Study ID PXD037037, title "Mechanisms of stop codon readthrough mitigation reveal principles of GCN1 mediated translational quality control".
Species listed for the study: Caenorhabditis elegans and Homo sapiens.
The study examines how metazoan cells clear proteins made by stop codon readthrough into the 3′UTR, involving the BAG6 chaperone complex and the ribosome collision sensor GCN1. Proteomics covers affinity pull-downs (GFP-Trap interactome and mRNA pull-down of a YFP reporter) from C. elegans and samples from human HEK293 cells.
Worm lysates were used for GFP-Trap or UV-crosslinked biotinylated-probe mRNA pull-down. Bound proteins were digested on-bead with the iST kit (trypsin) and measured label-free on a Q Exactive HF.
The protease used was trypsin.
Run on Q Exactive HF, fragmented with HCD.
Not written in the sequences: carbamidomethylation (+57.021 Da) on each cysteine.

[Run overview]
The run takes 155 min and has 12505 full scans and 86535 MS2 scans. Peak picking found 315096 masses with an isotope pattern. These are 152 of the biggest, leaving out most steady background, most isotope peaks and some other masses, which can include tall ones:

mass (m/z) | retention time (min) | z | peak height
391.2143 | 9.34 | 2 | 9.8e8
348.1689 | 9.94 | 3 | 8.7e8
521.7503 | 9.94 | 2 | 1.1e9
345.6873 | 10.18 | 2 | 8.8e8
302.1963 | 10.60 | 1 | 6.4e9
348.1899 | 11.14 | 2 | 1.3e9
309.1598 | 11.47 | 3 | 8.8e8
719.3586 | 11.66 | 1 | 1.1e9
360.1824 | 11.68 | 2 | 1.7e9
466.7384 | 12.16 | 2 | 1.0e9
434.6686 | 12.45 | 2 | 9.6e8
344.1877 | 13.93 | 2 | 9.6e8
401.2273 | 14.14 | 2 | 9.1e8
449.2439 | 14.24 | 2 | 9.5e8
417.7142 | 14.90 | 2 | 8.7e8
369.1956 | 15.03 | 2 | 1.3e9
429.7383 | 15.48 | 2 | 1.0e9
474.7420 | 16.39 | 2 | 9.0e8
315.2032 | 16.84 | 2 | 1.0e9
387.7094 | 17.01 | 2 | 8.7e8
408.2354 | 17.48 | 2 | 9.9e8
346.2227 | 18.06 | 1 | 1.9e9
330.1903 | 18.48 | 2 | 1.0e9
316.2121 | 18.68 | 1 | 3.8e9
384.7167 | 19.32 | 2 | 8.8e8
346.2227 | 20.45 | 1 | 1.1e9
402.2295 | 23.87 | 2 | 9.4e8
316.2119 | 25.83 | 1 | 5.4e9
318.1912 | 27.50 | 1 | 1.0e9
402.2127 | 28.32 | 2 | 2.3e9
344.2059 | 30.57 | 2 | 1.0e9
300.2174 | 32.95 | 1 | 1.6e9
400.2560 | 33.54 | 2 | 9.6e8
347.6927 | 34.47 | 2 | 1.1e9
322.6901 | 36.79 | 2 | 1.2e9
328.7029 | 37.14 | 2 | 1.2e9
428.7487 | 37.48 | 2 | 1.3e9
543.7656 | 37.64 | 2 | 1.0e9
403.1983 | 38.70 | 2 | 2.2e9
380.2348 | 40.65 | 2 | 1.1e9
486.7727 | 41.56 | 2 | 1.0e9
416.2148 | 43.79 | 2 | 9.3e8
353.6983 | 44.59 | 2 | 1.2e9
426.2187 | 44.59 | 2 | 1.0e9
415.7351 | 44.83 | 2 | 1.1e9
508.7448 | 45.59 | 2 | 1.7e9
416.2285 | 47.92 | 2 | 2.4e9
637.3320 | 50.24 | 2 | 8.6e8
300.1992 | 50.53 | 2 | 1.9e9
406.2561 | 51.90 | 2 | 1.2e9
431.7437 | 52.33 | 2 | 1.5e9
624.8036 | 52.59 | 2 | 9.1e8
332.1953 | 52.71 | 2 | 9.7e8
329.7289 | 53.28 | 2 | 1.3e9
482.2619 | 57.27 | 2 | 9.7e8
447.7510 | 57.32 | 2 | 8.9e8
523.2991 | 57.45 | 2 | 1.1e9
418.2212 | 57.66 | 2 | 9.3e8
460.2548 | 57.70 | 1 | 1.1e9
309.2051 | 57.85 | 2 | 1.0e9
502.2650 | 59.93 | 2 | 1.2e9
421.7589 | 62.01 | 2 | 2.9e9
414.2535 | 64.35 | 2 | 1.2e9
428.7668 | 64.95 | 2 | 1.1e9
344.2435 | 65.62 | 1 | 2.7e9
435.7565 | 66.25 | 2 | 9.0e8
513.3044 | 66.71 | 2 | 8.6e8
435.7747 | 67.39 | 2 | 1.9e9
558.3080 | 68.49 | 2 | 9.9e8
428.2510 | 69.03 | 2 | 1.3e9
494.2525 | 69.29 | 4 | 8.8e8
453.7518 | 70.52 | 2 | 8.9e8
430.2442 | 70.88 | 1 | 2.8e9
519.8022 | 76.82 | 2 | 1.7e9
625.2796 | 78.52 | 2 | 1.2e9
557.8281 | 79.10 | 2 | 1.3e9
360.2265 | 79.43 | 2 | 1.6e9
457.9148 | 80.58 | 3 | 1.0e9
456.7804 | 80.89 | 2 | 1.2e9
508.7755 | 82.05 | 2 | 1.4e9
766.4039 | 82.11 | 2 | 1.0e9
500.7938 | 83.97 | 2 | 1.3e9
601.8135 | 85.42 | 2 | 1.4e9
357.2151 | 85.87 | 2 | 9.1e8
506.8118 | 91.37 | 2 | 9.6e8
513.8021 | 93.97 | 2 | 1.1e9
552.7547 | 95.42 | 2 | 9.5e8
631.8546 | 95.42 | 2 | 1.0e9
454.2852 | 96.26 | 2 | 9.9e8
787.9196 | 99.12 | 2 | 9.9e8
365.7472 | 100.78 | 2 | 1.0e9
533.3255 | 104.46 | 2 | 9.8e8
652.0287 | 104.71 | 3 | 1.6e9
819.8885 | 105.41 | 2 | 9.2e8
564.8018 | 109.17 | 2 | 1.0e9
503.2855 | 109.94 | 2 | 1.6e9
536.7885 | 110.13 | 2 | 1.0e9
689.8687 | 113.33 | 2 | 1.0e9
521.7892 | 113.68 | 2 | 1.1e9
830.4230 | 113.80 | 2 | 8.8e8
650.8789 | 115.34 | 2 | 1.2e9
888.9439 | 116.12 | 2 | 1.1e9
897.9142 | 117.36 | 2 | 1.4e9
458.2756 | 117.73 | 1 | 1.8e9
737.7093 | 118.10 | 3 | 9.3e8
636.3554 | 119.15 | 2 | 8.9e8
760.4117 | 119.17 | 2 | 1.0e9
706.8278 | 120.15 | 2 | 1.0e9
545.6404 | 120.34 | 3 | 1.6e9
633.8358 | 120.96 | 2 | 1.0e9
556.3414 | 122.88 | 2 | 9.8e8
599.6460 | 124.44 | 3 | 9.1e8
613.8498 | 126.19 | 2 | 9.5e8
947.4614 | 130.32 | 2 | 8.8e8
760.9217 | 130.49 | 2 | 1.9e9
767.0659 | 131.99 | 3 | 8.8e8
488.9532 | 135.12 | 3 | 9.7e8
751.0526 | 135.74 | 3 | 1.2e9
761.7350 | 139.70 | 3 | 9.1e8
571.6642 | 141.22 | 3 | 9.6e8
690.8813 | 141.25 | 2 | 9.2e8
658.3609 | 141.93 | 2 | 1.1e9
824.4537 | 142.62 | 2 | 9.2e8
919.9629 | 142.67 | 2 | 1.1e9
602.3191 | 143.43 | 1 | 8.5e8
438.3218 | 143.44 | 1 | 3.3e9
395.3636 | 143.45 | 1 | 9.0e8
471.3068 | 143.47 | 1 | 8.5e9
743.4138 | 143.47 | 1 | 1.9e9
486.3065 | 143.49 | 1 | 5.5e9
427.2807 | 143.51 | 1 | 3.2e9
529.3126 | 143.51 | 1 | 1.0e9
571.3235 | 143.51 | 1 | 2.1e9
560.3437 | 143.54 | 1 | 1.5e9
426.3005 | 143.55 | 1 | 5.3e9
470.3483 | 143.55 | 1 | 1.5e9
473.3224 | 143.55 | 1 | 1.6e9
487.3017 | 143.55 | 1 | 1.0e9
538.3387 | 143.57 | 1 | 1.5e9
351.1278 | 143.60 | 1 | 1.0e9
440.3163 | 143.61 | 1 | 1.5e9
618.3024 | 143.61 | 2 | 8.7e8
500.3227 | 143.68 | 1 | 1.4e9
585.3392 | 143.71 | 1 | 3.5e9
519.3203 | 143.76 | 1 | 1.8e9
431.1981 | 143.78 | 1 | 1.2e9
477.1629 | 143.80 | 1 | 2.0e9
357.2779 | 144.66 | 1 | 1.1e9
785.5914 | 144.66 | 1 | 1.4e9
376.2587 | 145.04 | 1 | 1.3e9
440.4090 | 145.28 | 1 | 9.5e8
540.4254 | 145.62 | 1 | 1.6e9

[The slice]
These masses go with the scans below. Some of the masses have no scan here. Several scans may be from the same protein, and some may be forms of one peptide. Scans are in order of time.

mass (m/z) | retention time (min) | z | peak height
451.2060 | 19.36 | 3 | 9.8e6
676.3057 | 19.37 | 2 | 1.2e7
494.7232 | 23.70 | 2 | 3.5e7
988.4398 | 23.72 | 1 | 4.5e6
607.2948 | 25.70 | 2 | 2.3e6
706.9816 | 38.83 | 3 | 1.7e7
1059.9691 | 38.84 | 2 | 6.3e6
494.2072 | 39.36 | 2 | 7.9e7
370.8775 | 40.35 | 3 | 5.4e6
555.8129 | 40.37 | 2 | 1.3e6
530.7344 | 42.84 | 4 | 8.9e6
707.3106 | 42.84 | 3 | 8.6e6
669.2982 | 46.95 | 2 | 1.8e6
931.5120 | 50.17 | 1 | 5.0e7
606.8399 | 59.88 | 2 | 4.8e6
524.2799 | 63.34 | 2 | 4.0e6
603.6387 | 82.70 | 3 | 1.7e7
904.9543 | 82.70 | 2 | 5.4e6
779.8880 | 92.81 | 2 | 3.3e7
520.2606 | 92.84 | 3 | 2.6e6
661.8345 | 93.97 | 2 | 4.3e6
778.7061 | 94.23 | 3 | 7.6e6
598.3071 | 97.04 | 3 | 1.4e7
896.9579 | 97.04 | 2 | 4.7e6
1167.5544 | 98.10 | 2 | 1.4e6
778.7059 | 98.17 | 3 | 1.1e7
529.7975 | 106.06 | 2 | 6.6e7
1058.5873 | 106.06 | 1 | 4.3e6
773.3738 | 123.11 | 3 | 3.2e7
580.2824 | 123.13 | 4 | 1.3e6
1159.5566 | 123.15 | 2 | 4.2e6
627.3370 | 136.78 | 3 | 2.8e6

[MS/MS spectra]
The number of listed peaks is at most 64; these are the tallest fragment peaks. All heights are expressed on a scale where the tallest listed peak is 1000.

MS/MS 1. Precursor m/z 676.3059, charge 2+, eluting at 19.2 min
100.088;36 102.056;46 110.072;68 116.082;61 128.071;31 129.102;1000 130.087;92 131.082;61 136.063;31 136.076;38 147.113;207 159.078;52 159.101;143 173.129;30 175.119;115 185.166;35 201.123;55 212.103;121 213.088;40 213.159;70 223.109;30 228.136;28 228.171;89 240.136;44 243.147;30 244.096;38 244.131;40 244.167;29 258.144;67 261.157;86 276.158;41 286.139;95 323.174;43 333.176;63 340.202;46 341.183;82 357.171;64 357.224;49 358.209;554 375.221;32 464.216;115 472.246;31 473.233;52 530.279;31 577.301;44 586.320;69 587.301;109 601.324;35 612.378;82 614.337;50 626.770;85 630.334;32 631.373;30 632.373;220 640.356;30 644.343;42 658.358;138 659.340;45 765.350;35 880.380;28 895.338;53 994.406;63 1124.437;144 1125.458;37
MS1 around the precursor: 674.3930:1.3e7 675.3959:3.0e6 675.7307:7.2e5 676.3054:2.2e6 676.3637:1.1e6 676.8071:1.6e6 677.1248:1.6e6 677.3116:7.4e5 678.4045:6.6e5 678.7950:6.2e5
Explained peaks: y1+ 147.113 | y2+ 261.157 | y3+ 358.209 | y4+ 473.233 | y6+ 765.350 | y7+ 880.380 | y9+ 1124.437 | y10++ 626.770 | b2+ 228.171 | b4+ 472.246 | b8+ 994.406 | y1-H2O+ 129.102 | y1-NH3+ 130.087 | y2-H2O+ 243.147 | y2-NH3+ 244.131 | y3-NH3+ 341.183 | immonium E 102.056 | immonium Y 136.076
First choice: VKEDDEYDPNK
Confidence: almost certain, 99%
Could also be: none
Protein: ERGIC-53-like protein (ile-1, G5EDE8)

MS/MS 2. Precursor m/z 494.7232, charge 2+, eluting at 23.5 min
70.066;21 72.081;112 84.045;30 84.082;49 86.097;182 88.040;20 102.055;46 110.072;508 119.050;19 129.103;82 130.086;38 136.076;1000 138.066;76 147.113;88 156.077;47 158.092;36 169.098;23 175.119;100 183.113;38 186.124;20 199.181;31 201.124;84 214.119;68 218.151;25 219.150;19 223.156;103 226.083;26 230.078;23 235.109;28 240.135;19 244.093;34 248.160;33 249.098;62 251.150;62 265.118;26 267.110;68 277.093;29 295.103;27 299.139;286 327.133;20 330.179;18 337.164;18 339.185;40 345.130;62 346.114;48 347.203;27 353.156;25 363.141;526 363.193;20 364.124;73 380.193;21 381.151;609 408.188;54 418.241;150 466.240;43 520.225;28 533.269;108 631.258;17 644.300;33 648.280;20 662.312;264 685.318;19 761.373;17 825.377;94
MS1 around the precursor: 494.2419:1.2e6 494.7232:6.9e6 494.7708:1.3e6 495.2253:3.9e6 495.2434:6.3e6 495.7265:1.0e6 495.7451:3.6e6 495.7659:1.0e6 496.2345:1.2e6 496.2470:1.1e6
Explained peaks: y1+ 175.119 | y3+ 347.203 | y4+ 418.241 | y5+ 533.269 | y6+ 662.312 | y7+ 825.377 | b2+ 327.133 | y1-NH3+ 158.092 | y3-NH3+ 330.179 | y6-H2O+ 644.300 | a2+ 299.139 | immonium E-H2O 84.045 | immonium D 88.040 | immonium E 102.055 | immonium Y 136.076
First choice: YYEDATAR
Confidence: almost certain, 99%
Could also be: none
Protein: ERGIC-53-like protein (ile-1, G5EDE8)

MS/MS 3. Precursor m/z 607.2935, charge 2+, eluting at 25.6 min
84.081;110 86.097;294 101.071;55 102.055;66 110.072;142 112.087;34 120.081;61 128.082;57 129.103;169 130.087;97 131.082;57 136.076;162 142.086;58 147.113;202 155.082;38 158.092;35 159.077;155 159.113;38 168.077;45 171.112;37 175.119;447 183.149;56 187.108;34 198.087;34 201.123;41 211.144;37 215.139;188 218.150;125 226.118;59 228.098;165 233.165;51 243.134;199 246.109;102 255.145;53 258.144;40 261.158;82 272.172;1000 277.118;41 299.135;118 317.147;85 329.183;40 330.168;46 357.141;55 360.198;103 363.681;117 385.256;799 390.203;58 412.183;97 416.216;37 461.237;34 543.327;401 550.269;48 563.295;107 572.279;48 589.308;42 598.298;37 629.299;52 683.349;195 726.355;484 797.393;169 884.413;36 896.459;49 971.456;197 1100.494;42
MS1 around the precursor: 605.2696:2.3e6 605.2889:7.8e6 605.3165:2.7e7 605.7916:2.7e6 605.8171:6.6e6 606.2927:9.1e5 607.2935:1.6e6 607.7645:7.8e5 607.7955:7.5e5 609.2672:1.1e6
Explained peaks: y1+ 175.119 | y3+ 360.198 | y5+ 572.279 | y6+ 629.299 | y7+ 726.355 | y7++ 363.681 | y8+ 797.393 | y9+ 884.413 | y10+ 971.456 | y11+ 1100.494 | b2+ 243.134 | b3+ 330.168 | y1-NH3+ 158.092 | a2+ 215.139 | precursor-H2O++ 598.298 | int(APG) 226.118 | int(SSA-H2O) 228.098 | int(SSA) 246.109 | immonium L/I 86.097 | immonium E 102.055 | immonium R-NH3 112.087
First choice: IESSAPGPDANR
Confidence: almost certain, 99%
Could also be: none
Protein: VAB-10B protein (G5EFM3)

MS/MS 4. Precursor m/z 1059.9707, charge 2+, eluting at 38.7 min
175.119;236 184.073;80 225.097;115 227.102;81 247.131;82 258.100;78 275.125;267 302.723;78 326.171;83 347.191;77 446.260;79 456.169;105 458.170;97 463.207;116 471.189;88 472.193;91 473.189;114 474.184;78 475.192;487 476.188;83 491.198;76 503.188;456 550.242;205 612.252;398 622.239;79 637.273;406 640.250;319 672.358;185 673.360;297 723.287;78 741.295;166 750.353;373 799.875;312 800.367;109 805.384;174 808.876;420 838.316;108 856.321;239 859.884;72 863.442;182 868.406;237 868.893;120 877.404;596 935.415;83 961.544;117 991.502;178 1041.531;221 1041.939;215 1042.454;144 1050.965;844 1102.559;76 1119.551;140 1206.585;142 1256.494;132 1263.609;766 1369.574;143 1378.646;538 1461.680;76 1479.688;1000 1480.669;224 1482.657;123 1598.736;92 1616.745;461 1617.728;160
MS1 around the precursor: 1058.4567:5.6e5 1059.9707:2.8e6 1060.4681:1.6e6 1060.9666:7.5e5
Explained peaks: y1+ 175.119 | y3+ 463.207 | y4+ 550.242 | y5+ 637.273 | y6+ 750.353 | y7+ 863.442 | y8+ 991.502 | y9+ 1119.551 | y10+ 1206.585 | y11+ 1263.609 | y12+ 1378.646 | y13+ 1479.688 | y14+ 1616.745 | y14++ 808.876 | y15++ 877.404 | b4+ 503.188 | b5+ 640.250 | b6+ 741.295 | b7+ 856.321 | b11+ 1256.494 | b12+ 1369.574 | b13+ 1482.657 | y13-H2O+ 1461.680 | y14-H2O+ 1598.736 | y14-H2O++ 799.875 | y14-NH3++ 800.367 | y15-H2O++ 868.406 | y15-NH3++ 868.893 | b5-H2O+ 622.239 | b6-H2O+ 723.287 | b7-H2O+ 838.316 | a4+ 475.192 | a5+ 612.252 | precursor-H2O++ 1050.965 | int(HH-CO) 247.131 | int(HH) 275.125 | int(DHHT) 491.198
First choice: SYDHHTDGSQQILSSCQR
Confidence: almost certain, 99%
Could also be: none
Protein: ERGIC-53-like protein (ile-1, G5EDE8)

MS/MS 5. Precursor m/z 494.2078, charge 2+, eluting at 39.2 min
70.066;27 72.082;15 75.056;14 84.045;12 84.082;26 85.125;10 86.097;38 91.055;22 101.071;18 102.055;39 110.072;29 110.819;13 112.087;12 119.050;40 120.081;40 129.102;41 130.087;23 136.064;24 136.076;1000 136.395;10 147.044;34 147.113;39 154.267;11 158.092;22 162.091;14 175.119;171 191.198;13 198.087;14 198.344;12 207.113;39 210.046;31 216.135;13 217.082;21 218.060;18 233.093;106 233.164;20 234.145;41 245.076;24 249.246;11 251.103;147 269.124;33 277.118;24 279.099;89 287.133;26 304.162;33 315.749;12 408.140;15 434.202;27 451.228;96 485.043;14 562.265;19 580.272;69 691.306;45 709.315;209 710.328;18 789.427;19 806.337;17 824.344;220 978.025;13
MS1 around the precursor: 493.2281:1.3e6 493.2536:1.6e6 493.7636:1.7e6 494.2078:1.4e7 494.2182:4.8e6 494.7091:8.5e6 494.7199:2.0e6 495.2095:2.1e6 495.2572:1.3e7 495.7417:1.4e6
Explained peaks: y1+ 175.119 | y2+ 304.162 | y3+ 451.228 | y4+ 580.272 | y5+ 709.315 | y6+ 824.344 | b2+ 279.099 | b3+ 408.140 | y1-NH3+ 158.092 | y2-NH3+ 287.133 | y3-NH3+ 434.202 | y4-H2O+ 562.265 | y5-H2O+ 691.306 | y6-H2O+ 806.337 | a2+ 251.103 | int(DE-CO) 217.082 | int(DE) 245.076 | int(EF) 277.118 | immonium E-H2O 84.045 | immonium E 102.055 | immonium R-NH3 112.087 | immonium F 120.081 | immonium Y 136.076
First choice: YDEEFER
Confidence: almost certain, 99%
Could also be: none
Protein: ERGIC-53-like protein (ile-1, G5EDE8)

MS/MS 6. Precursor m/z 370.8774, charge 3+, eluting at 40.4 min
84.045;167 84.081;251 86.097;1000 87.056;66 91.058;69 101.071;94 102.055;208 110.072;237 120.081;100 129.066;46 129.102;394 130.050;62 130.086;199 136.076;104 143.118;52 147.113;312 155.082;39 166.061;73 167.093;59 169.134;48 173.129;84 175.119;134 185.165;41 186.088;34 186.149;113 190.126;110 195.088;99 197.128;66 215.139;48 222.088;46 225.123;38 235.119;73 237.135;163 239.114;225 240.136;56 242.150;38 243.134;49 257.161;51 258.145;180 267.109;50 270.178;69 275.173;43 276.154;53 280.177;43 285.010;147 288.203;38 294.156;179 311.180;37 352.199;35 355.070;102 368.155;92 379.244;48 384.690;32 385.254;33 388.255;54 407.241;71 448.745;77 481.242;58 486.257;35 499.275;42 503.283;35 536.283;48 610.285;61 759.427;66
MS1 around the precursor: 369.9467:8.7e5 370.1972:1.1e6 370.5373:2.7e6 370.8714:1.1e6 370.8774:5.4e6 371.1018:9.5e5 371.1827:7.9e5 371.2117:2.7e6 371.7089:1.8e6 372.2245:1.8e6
Explained peaks: y1+ 147.113 | y2+ 275.173 | y3+ 388.255 | y6+ 759.427 | y7++ 448.745 | y8++ 499.275 | b2+ 215.139 | b3+ 352.199 | b4+ 481.242 | y1-H2O+ 129.102 | y1-NH3+ 130.086 | y2-H2O+ 257.161 | y2-NH3+ 258.145 | b2-H2O+ 197.128 | int(THE) 368.155 | immonium E-H2O 84.045 | immonium K-NH3 84.081 | immonium L/I 86.097 | immonium Q 101.071 | immonium E 102.055 | immonium H 110.072
First choice: ITHEIELQK
Confidence: almost certain, 99%
Could also be: none
Protein: VAB-10B protein (G5EFM3)

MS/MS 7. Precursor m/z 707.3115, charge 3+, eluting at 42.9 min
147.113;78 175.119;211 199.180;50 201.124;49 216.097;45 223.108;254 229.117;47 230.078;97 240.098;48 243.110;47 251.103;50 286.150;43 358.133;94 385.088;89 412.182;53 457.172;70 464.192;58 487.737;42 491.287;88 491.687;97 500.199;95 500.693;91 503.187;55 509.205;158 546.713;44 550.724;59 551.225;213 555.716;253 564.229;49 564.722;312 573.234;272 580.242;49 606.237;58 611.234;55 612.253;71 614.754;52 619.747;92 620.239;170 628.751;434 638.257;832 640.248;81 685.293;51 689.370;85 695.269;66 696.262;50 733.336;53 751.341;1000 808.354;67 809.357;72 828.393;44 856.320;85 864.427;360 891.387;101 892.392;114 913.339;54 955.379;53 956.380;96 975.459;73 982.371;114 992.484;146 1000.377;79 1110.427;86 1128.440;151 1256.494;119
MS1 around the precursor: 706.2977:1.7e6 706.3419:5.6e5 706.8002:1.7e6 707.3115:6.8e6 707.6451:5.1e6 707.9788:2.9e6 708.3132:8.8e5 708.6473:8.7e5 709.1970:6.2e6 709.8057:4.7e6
Compared with scan 4, the neutral mass is about 0.99 Da heavier. The peaks in common include that scan's b4+, b5+, b7+, b11+ and y1+. Shifted by that mass: scan 4's y3+ to 464.192, y4+ to 551.225, y5+ to 638.257, y6+ to 751.341, y7+ to 864.427.
Explained peaks: y1+ 175.119 | y3+ 464.192 | y4+ 551.225 | y5+ 638.257 | y6+ 751.341 | y7+ 864.427 | y8+ 992.484 | b2+ 251.103 | b4+ 503.187 | b5+ 640.248 | b7+ 856.320 | b8+ 913.339 | b8++ 457.172 | b9+ 1000.377 | b9++ 500.693 | b10+ 1128.440 | b10++ 564.722 | b11+ 1256.494 | b11++ 628.751 | b12++ 685.293 | y2-H2O+ 286.150 | y6-H2O+ 733.336 | y8-NH3+ 975.459 | y8-H2O++ 487.737 | b9-H2O+ 982.371 | b9-H2O++ 491.687 | b10-H2O+ 1110.427 | b10-H2O++ 555.716 | b11-H2O++ 619.747 | a2+ 223.108 | a5+ 612.253 | int(LS) 201.124 | int(SQ) 216.097
First choice: SYDHHTDGSQQILSSCQ[+0.9840]R
Confidence: almost certain, 99%
Could also be: none
Protein: ERGIC-53-like protein (ile-1, G5EDE8)

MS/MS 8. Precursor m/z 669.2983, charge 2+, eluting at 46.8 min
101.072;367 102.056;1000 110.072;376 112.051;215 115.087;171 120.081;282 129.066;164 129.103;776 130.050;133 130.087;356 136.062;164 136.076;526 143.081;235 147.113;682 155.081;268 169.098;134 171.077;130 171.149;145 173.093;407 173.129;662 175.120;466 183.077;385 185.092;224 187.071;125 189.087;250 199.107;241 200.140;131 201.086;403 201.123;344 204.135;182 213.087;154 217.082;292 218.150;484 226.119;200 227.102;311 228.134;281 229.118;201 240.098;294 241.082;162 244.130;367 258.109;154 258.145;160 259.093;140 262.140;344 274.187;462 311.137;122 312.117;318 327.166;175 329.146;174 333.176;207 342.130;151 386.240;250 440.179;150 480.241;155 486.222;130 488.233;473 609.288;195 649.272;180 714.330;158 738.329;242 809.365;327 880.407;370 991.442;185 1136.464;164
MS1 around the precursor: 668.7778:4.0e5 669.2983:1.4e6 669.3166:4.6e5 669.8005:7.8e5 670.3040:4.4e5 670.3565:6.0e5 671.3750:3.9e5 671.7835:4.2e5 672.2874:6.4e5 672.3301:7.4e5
Explained peaks: y1+ 147.113 | y2+ 218.150 | y3+ 333.176 | y4+ 480.241 | y5+ 609.288 | y6+ 738.329 | y7+ 809.365 | y8+ 880.407 | b2+ 201.086 | y1-H2O+ 129.103 | y1-NH3+ 130.087 | y2-H2O+ 200.140 | y2-NH3+ 201.123 | y9-NH3+ 991.442 | b2-H2O+ 183.077 | b3-H2O+ 312.117 | b4-H2O+ 440.179 | a1+ 102.056 | a2+ 173.093 | int(AEQ-H2O) 311.137 | int(AEQ) 329.146 | immonium Q 101.072 | immonium F 120.081
First choice: EAEQAAEEFDAK
Confidence: almost certain, 99%
Could also be: none
Protein: VAB-10B protein (G5EFM3)

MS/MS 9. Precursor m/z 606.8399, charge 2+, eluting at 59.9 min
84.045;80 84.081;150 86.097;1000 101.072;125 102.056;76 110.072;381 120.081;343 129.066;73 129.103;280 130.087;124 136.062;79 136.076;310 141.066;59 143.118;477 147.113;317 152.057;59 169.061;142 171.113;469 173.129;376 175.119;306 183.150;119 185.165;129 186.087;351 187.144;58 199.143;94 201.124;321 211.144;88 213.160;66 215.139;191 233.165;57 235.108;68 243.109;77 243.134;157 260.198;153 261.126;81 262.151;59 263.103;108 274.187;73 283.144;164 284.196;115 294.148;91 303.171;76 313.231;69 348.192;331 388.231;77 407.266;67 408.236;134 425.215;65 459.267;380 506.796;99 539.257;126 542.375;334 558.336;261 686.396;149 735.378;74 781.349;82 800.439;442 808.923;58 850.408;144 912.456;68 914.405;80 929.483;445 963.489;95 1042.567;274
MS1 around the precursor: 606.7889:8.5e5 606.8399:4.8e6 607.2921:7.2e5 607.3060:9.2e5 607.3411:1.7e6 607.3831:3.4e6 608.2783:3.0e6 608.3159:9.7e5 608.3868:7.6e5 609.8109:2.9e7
Explained peaks: y1+ 175.119 | y2+ 274.187 | y3+ 388.231 | y4+ 459.267 | y5+ 558.336 | y6+ 686.396 | y7+ 800.439 | y8+ 929.483 | y9+ 1042.567 | b2+ 171.113 | b3+ 284.196 | y8-NH3+ 912.456 | a2+ 143.118 | immonium E-H2O 84.045 | immonium L/I 86.097 | immonium Q 101.072 | immonium E 102.056
First choice: AVIENQVANVR
Confidence: almost certain, 99%
Could also be: none
Protein: VAB-10B protein (G5EFM3)

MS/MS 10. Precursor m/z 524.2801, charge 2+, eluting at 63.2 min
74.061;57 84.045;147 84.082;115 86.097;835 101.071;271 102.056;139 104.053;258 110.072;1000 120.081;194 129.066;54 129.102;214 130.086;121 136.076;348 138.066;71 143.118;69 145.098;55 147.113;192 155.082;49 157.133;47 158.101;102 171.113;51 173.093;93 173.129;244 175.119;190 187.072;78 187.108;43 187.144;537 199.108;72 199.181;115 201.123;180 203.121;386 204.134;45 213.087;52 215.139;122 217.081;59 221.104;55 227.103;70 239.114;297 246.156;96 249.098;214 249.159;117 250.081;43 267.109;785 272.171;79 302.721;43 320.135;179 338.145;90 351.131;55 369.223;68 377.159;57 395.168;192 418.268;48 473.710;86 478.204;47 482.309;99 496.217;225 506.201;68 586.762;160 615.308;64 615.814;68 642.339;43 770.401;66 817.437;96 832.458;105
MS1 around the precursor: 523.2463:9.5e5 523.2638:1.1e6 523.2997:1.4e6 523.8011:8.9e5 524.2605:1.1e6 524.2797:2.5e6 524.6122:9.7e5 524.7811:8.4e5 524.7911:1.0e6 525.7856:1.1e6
Explained peaks: y1+ 147.113 | y4+ 418.268 | y8+ 817.437 | y1-H2O+ 129.102 | y1-NH3+ 130.086 | a2+ 203.121 | immonium T 74.061 | immonium Q-NH3 84.045 | immonium K-NH3 84.082 | immonium L/I 86.097 | immonium Q 101.071 | immonium M 104.053
First choice: MVDGVQLGTK
Confidence: highly likely, 90%
Could also be: none
Protein: Thioredoxin domain-containing protein (prdx-6, Q8MXT1)

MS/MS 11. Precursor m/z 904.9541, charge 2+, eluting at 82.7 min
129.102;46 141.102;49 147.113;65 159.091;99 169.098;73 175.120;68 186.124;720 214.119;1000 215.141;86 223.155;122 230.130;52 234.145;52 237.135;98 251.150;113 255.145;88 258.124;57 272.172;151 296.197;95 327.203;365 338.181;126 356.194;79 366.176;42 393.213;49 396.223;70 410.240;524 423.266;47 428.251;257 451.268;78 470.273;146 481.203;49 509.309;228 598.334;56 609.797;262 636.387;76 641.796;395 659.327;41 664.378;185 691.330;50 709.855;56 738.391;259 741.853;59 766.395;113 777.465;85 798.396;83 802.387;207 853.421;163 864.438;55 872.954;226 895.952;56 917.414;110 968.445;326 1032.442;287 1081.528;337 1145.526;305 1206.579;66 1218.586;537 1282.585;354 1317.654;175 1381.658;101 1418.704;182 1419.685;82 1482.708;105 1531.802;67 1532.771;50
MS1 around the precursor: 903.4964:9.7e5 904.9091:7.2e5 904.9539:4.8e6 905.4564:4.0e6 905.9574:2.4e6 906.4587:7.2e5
Explained peaks: y1+ 175.120 | y2+ 272.172 | y4+ 470.273 | y5+ 598.334 | y7+ 802.387 | y8+ 917.414 | y9+ 1032.442 | y10+ 1145.526 | y11+ 1282.585 | y11++ 641.796 | y12+ 1381.658 | y12++ 691.330 | y13+ 1482.708 | y13++ 741.853 | y14++ 798.396 | b2+ 214.119 | b3+ 327.203 | b4+ 428.251 | b6+ 664.378 | b7+ 777.465 | y2-NH3+ 255.145 | y3-NH3+ 356.194 | y7-CH4SO+ 738.391 | y8-CH4SO+ 853.421 | y9-CH4SO+ 968.445 | y10-CH4SO+ 1081.528 | y11-CH4SO+ 1218.586 | y11-CH4SO++ 609.797 | y12-CH4SO+ 1317.654 | y12-CH4SO++ 659.327 | y13-CH4SO+ 1418.704 | y13-CH4SO++ 709.855 | y14-CH4SO++ 766.395 | b4-H2O+ 410.240 | b5-H2O+ 509.309 | a2+ 186.124 | a6+ 636.387 | precursor-CH4SO++ 872.954 | precursor-H2O++ 895.952 | int(LT) 215.141 | int(HI-CO) 223.155 | int(VH) 237.135 | int(HI) 251.150 | int(TVH) 338.181 | int(HID) 366.176 | int(LTVH) 451.268 | int(HIDD) 481.203
First choice: NVLTVHIDDGM[+15.9949]QPTPR
Confidence: almost certain, 99%
Could also be: none
Protein: ERGIC-53-like protein (ile-1, G5EDE8)

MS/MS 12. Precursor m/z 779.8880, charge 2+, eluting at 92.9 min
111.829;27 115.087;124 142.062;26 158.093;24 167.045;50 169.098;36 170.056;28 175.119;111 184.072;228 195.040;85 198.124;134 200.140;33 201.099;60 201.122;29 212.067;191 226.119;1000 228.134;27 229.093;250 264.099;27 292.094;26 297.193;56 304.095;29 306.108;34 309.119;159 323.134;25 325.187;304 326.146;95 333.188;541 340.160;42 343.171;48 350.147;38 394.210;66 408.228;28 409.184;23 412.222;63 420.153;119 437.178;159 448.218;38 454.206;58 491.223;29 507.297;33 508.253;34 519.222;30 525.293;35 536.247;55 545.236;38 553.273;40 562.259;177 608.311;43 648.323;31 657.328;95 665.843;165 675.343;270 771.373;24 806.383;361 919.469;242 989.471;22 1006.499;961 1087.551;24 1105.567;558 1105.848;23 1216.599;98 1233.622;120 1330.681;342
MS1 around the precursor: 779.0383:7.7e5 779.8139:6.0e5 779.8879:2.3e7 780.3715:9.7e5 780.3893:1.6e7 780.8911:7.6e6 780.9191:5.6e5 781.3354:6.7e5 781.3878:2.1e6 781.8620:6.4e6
Explained peaks: y1+ 175.119 | y3+ 333.188 | y4+ 448.218 | y5+ 562.259 | y6+ 675.343 | y7+ 806.383 | y8+ 919.469 | y9+ 1006.499 | y10+ 1105.567 | y11+ 1233.622 | y12+ 1330.681 | y12++ 665.843 | b2+ 229.093 | b3+ 326.146 | b4+ 454.206 | b5+ 553.273 | y1-NH3+ 158.093 | y5-NH3+ 545.236 | y6-H2O+ 657.328 | y9-NH3+ 989.471 | y10-H2O+ 1087.551 | y11-NH3+ 1216.599 | y11-H2O++ 608.311 | b2-NH3+ 212.067 | b3-NH3+ 309.119 | b4-NH3+ 437.178 | b5-NH3+ 536.247 | a2+ 201.099 | precursor-NH3++ 771.373 | int(PQ-CO) 198.124 | int(QV-CO) 200.140 | int(SL) 201.122 | int(PQ) 226.119 | int(QV) 228.134 | int(PQV) 325.187 | int(NPQ) 340.160 | int(PQVS) 412.222
First choice: NNPQVSLMLNDGTR
Confidence: almost certain, 99%
Could also be: none
Protein: ERGIC-53-like protein (ile-1, G5EDE8)

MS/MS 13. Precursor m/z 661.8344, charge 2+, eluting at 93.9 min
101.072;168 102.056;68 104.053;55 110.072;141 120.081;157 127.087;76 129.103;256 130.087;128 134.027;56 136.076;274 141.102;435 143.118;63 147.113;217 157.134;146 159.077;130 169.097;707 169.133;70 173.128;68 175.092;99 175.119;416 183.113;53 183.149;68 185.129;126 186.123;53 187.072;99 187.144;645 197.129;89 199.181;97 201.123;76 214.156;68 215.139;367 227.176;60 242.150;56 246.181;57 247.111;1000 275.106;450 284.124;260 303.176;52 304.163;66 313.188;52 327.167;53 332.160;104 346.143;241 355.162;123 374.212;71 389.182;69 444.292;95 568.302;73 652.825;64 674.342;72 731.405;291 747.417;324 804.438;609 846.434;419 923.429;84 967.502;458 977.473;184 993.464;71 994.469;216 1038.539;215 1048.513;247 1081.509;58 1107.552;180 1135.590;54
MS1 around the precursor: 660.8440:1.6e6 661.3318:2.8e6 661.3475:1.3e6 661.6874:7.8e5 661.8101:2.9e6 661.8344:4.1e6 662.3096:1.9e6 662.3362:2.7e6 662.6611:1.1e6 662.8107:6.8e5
Explained peaks: y1+ 175.119 | y9+ 1081.509 | b2+ 242.150 | b3+ 313.188 | y8-NH3+ 993.464 | a1+ 101.072 | a2+ 214.156 | precursor-H2O++ 652.825 | immonium E 102.056 | immonium Y 136.076
First choice: QLADEYDTVLR
Confidence: highly likely, 90%
Could also be: none
Protein: VAB-10B protein (G5EFM3)

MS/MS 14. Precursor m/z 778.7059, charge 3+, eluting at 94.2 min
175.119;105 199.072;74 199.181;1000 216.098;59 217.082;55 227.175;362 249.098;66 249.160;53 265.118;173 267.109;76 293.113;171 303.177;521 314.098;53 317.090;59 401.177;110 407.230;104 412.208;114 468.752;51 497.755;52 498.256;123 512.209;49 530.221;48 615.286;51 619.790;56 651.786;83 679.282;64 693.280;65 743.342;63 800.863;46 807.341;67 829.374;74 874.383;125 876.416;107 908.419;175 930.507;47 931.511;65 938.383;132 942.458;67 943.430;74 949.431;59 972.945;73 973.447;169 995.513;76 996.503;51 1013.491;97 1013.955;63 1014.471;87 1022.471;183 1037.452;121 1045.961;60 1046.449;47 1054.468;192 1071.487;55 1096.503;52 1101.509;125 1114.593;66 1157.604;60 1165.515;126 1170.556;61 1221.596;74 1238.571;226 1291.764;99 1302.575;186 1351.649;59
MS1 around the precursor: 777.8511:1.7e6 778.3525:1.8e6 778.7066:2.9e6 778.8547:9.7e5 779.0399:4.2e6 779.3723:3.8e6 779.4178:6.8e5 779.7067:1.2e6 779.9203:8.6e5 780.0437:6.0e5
Explained peaks: y1+ 175.119 | y2+ 303.177 | y5+ 679.282 | y6+ 807.341 | y7+ 938.383 | y8+ 1037.452 | y9+ 1165.515 | y10+ 1302.575 | y10++ 651.786 | y13++ 800.863 | y15++ 908.419 | y16++ 972.945 | y17++ 1054.468 | b2+ 227.175 | y3-NH3+ 401.177 | y5-CH4SO+ 615.286 | y6-CH4SO+ 743.342 | y7-CH4SO+ 874.383 | y8-CH4SO+ 973.447 | y9-CH4SO+ 1101.509 | y10-CH4SO+ 1238.571 | y10-CH4SO++ 619.790 | y11-CH4SO+ 1351.649 | y15-CH4SO++ 876.416 | y17-CH4SO++ 1022.471 | y17-NH3++ 1045.961 | b18-H2O++ 1071.487 | a2+ 199.181 | int(ES-H2O) 199.072 | int(SQ) 216.098 | int(ES) 217.082 | int(YE-CO) 265.118 | int(YE) 293.113
First choice: LIYESQNAIHQVMQNM[+15.9949]DQR
Confidence: almost certain, 99%
Could also be: none
Protein: ERGIC-53-like protein (ile-1, G5EDE8)
Likely also present: ASASNLAISGYDPYK/2 at m/z 778.89, with y3+ 407.230 | y7+ 829.374 | y8+ 942.458 | y9+ 1013.491

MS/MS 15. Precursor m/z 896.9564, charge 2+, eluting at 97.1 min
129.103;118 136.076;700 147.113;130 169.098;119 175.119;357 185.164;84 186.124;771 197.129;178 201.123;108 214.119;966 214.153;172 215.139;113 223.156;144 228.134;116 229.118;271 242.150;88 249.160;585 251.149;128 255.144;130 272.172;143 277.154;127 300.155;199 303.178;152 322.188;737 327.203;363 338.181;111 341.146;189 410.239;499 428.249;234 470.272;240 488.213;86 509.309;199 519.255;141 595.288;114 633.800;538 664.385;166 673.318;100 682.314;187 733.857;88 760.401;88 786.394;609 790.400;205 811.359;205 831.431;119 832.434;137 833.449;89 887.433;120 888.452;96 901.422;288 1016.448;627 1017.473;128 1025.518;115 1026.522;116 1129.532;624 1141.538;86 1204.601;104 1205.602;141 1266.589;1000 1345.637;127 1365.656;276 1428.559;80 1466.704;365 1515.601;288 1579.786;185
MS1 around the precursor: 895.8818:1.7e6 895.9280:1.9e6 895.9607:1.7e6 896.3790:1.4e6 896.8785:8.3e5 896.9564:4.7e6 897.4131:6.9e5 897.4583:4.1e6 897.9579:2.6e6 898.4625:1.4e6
Compared with scan 11, the neutral mass is about 16.00 Da lighter. Shared peaks include scan 11's b2+, b3+, b4+, b6+, y1+, y2+ and y4+. Shifted by that mass: scan 11's y7+ to 786.394, y8+ to 901.422, y9+ to 1016.448, y10+ to 1129.532, y11+ to 1266.589.
Explained peaks: y1+ 175.119 | y2+ 272.172 | y4+ 470.272 | y7+ 786.394 | y8+ 901.422 | y9+ 1016.448 | y10+ 1129.532 | y11+ 1266.589 | y11++ 633.800 | y12+ 1365.656 | y13+ 1466.704 | y13++ 733.857 | y14+ 1579.786 | y14++ 790.400 | b2+ 214.119 | b3+ 327.203 | b4+ 428.249 | b6+ 664.385 | y2-NH3+ 255.144 | b4-H2O+ 410.239 | b5-H2O+ 509.309 | a2+ 186.124 | int(LT-H2O) 197.129 | int(TV) 201.123 | int(LT) 215.139 | int(HI-CO) 223.156 | int(ID) 229.118 | int(HI) 251.149 | int(TVH) 338.181
First choice: NVLTVHIDDGMQPTPR
Confidence: almost certain, 99%
Could also be: none
Protein: ERGIC-53-like protein (ile-1, G5EDE8)

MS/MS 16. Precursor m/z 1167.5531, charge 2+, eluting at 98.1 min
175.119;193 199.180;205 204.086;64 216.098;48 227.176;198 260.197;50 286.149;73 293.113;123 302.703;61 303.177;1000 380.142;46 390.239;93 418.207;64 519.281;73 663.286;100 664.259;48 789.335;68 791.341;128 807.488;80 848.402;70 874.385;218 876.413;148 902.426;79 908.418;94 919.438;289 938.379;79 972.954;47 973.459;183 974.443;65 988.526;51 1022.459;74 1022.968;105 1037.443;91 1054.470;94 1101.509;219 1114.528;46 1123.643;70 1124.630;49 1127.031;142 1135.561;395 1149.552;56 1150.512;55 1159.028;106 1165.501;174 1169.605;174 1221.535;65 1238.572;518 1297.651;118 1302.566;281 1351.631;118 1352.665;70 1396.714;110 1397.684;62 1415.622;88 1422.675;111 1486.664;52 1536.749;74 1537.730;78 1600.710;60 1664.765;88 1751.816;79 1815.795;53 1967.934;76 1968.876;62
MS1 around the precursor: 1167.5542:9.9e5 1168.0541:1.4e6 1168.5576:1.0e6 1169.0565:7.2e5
The same neutral mass as scan 14, in a different charge state, but 4 min later. A modification may sit on another residue here, which would move the fragments between the two sites. Shared peaks include that scan's y2+, y7+, y8+, y9+, y10+, y15++, y16++ and y17++.
Explained peaks: y1+ 175.119 | y2+ 303.177 | y3+ 418.207 | y5+ 663.286 | y6+ 791.341 | y7+ 938.379 | y8+ 1037.443 | y9+ 1165.501 | y10+ 1302.566 | y12+ 1486.664 | y13+ 1600.710 | y15+ 1815.795 | y15++ 908.418 | y16++ 972.954 | y17++ 1054.470 | b2+ 227.176 | b3+ 390.239 | b4+ 519.281 | b7+ 848.402 | b8+ 919.438 | b10+ 1169.605 | b11+ 1297.651 | b12+ 1396.714 | y2-NH3+ 286.149 | y7-CH4SO+ 874.385 | y9-CH4SO+ 1101.509 | y10-CH4SO+ 1238.572 | y15-CH4SO+ 1751.816 | y15-CH4SO++ 876.413 | b8-NH3+ 902.426 | b17-CH4SO+ 1967.934 | a2+ 199.180 | precursor-NH3++ 1159.028 | int(SQ) 216.098 | int(YE) 293.113 | int(YES) 380.142
First choice: LIYESQNAIHQVM[+15.9949]QNMDQR
Confidence: almost certain, 99%
Could also be: none
Protein: ERGIC-53-like protein (ile-1, G5EDE8)

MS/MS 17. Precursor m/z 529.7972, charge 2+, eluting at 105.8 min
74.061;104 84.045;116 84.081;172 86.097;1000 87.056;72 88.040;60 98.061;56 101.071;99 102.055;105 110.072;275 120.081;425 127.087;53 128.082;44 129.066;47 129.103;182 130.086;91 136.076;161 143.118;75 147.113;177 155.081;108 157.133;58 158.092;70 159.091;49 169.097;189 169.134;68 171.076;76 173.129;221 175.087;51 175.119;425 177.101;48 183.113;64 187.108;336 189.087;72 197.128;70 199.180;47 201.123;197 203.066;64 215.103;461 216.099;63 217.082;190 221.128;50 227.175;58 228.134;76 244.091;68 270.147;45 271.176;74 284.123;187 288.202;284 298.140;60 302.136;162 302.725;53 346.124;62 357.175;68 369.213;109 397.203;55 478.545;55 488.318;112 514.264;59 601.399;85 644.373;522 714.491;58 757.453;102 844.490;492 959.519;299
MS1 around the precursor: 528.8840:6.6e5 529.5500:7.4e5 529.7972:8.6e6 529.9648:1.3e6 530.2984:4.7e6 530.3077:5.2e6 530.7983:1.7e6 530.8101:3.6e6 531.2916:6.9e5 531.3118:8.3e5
Explained peaks: y1+ 175.119 | y2+ 288.202 | y5+ 644.373 | y6+ 757.453 | y7+ 844.490 | y8+ 959.519 | b2+ 215.103 | b3+ 302.136 | y1-NH3+ 158.092 | y2-NH3+ 271.176 | y4-NH3+ 514.264 | b3-H2O+ 284.123 | a2+ 187.108 | int(SL-CO) 173.129 | int(SL-H2O) 183.113 | int(LL-CO) 199.180 | int(SL) 201.123 | int(DS) 203.066 | int(NE-CO) 216.099 | int(LL) 227.175 | int(LN) 228.134 | int(NE) 244.091 | int(LNE) 357.175 | immonium E-H2O 84.045 | immonium L/I 86.097 | immonium N 87.056 | immonium D 88.040 | immonium E 102.055
First choice: VDSLLNELR
Confidence: almost certain, 99%
Could also be: none
Protein: ERGIC-53-like protein (ile-1, G5EDE8)

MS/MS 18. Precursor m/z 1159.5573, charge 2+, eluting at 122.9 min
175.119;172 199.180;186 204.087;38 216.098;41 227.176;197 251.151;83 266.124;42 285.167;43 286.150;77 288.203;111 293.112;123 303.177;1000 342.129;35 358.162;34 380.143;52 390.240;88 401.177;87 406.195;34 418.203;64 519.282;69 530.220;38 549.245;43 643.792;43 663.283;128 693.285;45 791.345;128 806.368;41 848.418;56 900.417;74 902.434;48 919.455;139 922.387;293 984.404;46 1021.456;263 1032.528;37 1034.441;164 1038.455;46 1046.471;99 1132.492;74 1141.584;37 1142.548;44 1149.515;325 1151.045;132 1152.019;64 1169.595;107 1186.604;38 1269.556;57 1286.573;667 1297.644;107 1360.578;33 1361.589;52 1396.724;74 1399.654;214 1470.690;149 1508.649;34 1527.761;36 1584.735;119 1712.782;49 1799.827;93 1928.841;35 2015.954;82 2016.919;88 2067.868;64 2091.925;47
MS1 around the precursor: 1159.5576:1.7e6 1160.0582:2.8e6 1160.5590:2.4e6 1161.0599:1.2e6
Against scan 16, this peptide measures about 15.99 Da lighter. The peaks in common include scan 16's b10+, b11+, b12+, y1+, y2+, y3+, y5+ and y6+. Moved by the same mass: scan 16's y7+ to 922.387, y8+ to 1021.456, y9+ to 1149.515, y10+ to 1286.573, y12+ to 1470.690.
Explained peaks: y1+ 175.119 | y2+ 303.177 | y3+ 418.203 | y4+ 549.245 | y5+ 663.283 | y6+ 791.345 | y7+ 922.387 | y8+ 1021.456 | y9+ 1149.515 | y10+ 1286.573 | y10++ 643.792 | y11+ 1399.654 | y12+ 1470.690 | y13+ 1584.735 | y14+ 1712.782 | y15+ 1799.827 | y15++ 900.417 | y17+ 2091.925 | y17++ 1046.471 | b2+ 227.176 | b3+ 390.240 | b4+ 519.282 | b7+ 848.418 | b8+ 919.455 | b9+ 1032.528 | b10+ 1169.595 | b11+ 1297.644 | b12+ 1396.724 | b13+ 1527.761 | y2-H2O+ 285.167 | y2-NH3+ 286.150 | y3-NH3+ 401.177 | y9-NH3+ 1132.492 | y10-NH3+ 1269.556 | b8-NH3+ 902.434 | a2+ 199.180 | precursor-NH3++ 1151.045 | int(SQ) 216.098 | int(IH) 251.151 | int(HQ) 266.124 | int(YE) 293.112 | int(YES) 380.143 | int(IYE) 406.195
First choice: LIYESQNAIHQVMQNMDQR
Confidence: almost certain, 99%
Could also be: none
Protein: ERGIC-53-like protein (ile-1, G5EDE8)

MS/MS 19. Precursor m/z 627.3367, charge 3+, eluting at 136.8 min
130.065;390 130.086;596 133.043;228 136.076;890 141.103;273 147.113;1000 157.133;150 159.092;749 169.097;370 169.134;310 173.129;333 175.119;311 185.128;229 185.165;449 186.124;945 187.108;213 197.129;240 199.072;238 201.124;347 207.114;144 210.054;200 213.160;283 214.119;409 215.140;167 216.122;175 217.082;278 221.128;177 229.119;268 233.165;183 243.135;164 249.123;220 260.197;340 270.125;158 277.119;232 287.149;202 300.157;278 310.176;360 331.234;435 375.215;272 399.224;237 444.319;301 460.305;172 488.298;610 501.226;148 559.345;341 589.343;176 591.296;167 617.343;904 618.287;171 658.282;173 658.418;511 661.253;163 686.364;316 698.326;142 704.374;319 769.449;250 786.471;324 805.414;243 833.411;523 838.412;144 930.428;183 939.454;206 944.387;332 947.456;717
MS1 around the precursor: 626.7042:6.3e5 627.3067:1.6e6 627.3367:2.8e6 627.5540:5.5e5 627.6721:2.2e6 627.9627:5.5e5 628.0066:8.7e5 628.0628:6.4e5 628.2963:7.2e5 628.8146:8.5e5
Explained peaks: y1+ 147.113 | y2+ 260.197 | y3+ 331.234 | y4+ 444.319 | y5+ 559.345 | y6+ 658.418 | y7+ 786.471 | b3+ 375.215 | b4+ 488.298 | b5+ 617.343 | b6+ 704.374 | b7+ 833.411 | b8+ 947.456 | y1-NH3+ 130.086 | y7-NH3+ 769.449 | b6-H2O+ 686.364 | b8-NH3+ 930.428 | a4+ 460.305 | a5+ 589.343 | int(DIA) 300.157 | int(VDIA) 399.224
First choice: RAFLESENFQVDIALK
Confidence: almost certain, 99%
Could also be: none
Protein: ERGIC-53-like protein (ile-1, G5EDE8)

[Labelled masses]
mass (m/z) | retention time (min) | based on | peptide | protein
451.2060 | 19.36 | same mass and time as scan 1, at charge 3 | VKEDDEYDPNK | ile-1
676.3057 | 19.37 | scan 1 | VKEDDEYDPNK | ile-1
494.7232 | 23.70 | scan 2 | YYEDATAR | ile-1
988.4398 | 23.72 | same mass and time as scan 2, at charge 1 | YYEDATAR | ile-1
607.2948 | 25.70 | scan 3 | IESSAPGPDANR | VAB-10B protein (G5EFM3)
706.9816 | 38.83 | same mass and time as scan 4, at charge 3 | SYDHHTDGSQQILSSCQR | ile-1
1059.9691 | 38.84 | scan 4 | SYDHHTDGSQQILSSCQR | ile-1
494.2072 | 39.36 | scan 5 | YDEEFER | ile-1
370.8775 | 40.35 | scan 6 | ITHEIELQK | VAB-10B protein (G5EFM3)
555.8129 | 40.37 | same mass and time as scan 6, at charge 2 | ITHEIELQK | VAB-10B protein (G5EFM3)
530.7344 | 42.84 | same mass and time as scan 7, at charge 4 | SYDHHTDGSQQILSSCQ[+0.9840]R | ile-1
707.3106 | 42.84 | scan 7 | SYDHHTDGSQQILSSCQ[+0.9840]R | ile-1
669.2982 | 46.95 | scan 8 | EAEQAAEEFDAK | VAB-10B protein (G5EFM3)
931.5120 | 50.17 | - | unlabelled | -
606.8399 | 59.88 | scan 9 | AVIENQVANVR | VAB-10B protein (G5EFM3)
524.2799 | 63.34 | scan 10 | MVDGVQLGTK | prdx-6
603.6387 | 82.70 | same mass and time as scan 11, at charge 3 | NVLTVHIDDGM[+15.9949]QPTPR | ile-1
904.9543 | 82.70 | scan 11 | NVLTVHIDDGM[+15.9949]QPTPR | ile-1
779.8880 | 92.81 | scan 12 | NNPQVSLMLNDGTR | ile-1
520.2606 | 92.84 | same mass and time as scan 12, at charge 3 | NNPQVSLMLNDGTR | ile-1
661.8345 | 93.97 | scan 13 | QLADEYDTVLR | VAB-10B protein (G5EFM3)
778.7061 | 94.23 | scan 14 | LIYESQNAIHQVMQNM[+15.9949]DQR | ile-1
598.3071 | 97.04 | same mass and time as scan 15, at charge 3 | NVLTVHIDDGMQPTPR | ile-1
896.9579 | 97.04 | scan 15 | NVLTVHIDDGMQPTPR | ile-1
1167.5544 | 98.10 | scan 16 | LIYESQNAIHQVM[+15.9949]QNMDQR | ile-1
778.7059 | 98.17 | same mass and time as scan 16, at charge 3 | LIYESQNAIHQVM[+15.9949]QNMDQR | ile-1
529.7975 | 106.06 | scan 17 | VDSLLNELR | ile-1
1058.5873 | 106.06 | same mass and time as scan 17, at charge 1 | VDSLLNELR | ile-1
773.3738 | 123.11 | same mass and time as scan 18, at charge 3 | LIYESQNAIHQVMQNMDQR | ile-1
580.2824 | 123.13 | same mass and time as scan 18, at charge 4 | LIYESQNAIHQVMQNMDQR | ile-1
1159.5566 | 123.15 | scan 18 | LIYESQNAIHQVMQNMDQR | ile-1
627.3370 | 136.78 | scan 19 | RAFLESENFQVDIALK | ile-1

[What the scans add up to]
- Scans 1, 2, 4, 5, 7, 11, 12, 14, 15, 16, 17, 18 and 19: 9 peptides of ERGIC-53-like protein (ile-1, G5EDE8). These scans cover residues 79-94, 144-175, 193-208, 271-277, 297-315, 319-337 and 428-436 of its 492 residues.
- Scans 3, 6, 8, 9 and 13: 5 peptides of VAB-10B protein (G5EFM3). These scans cover residues 1459-1469, 2517-2528, 3727-3737, 4414-4425 and 4723-4731 of its 4944 residues.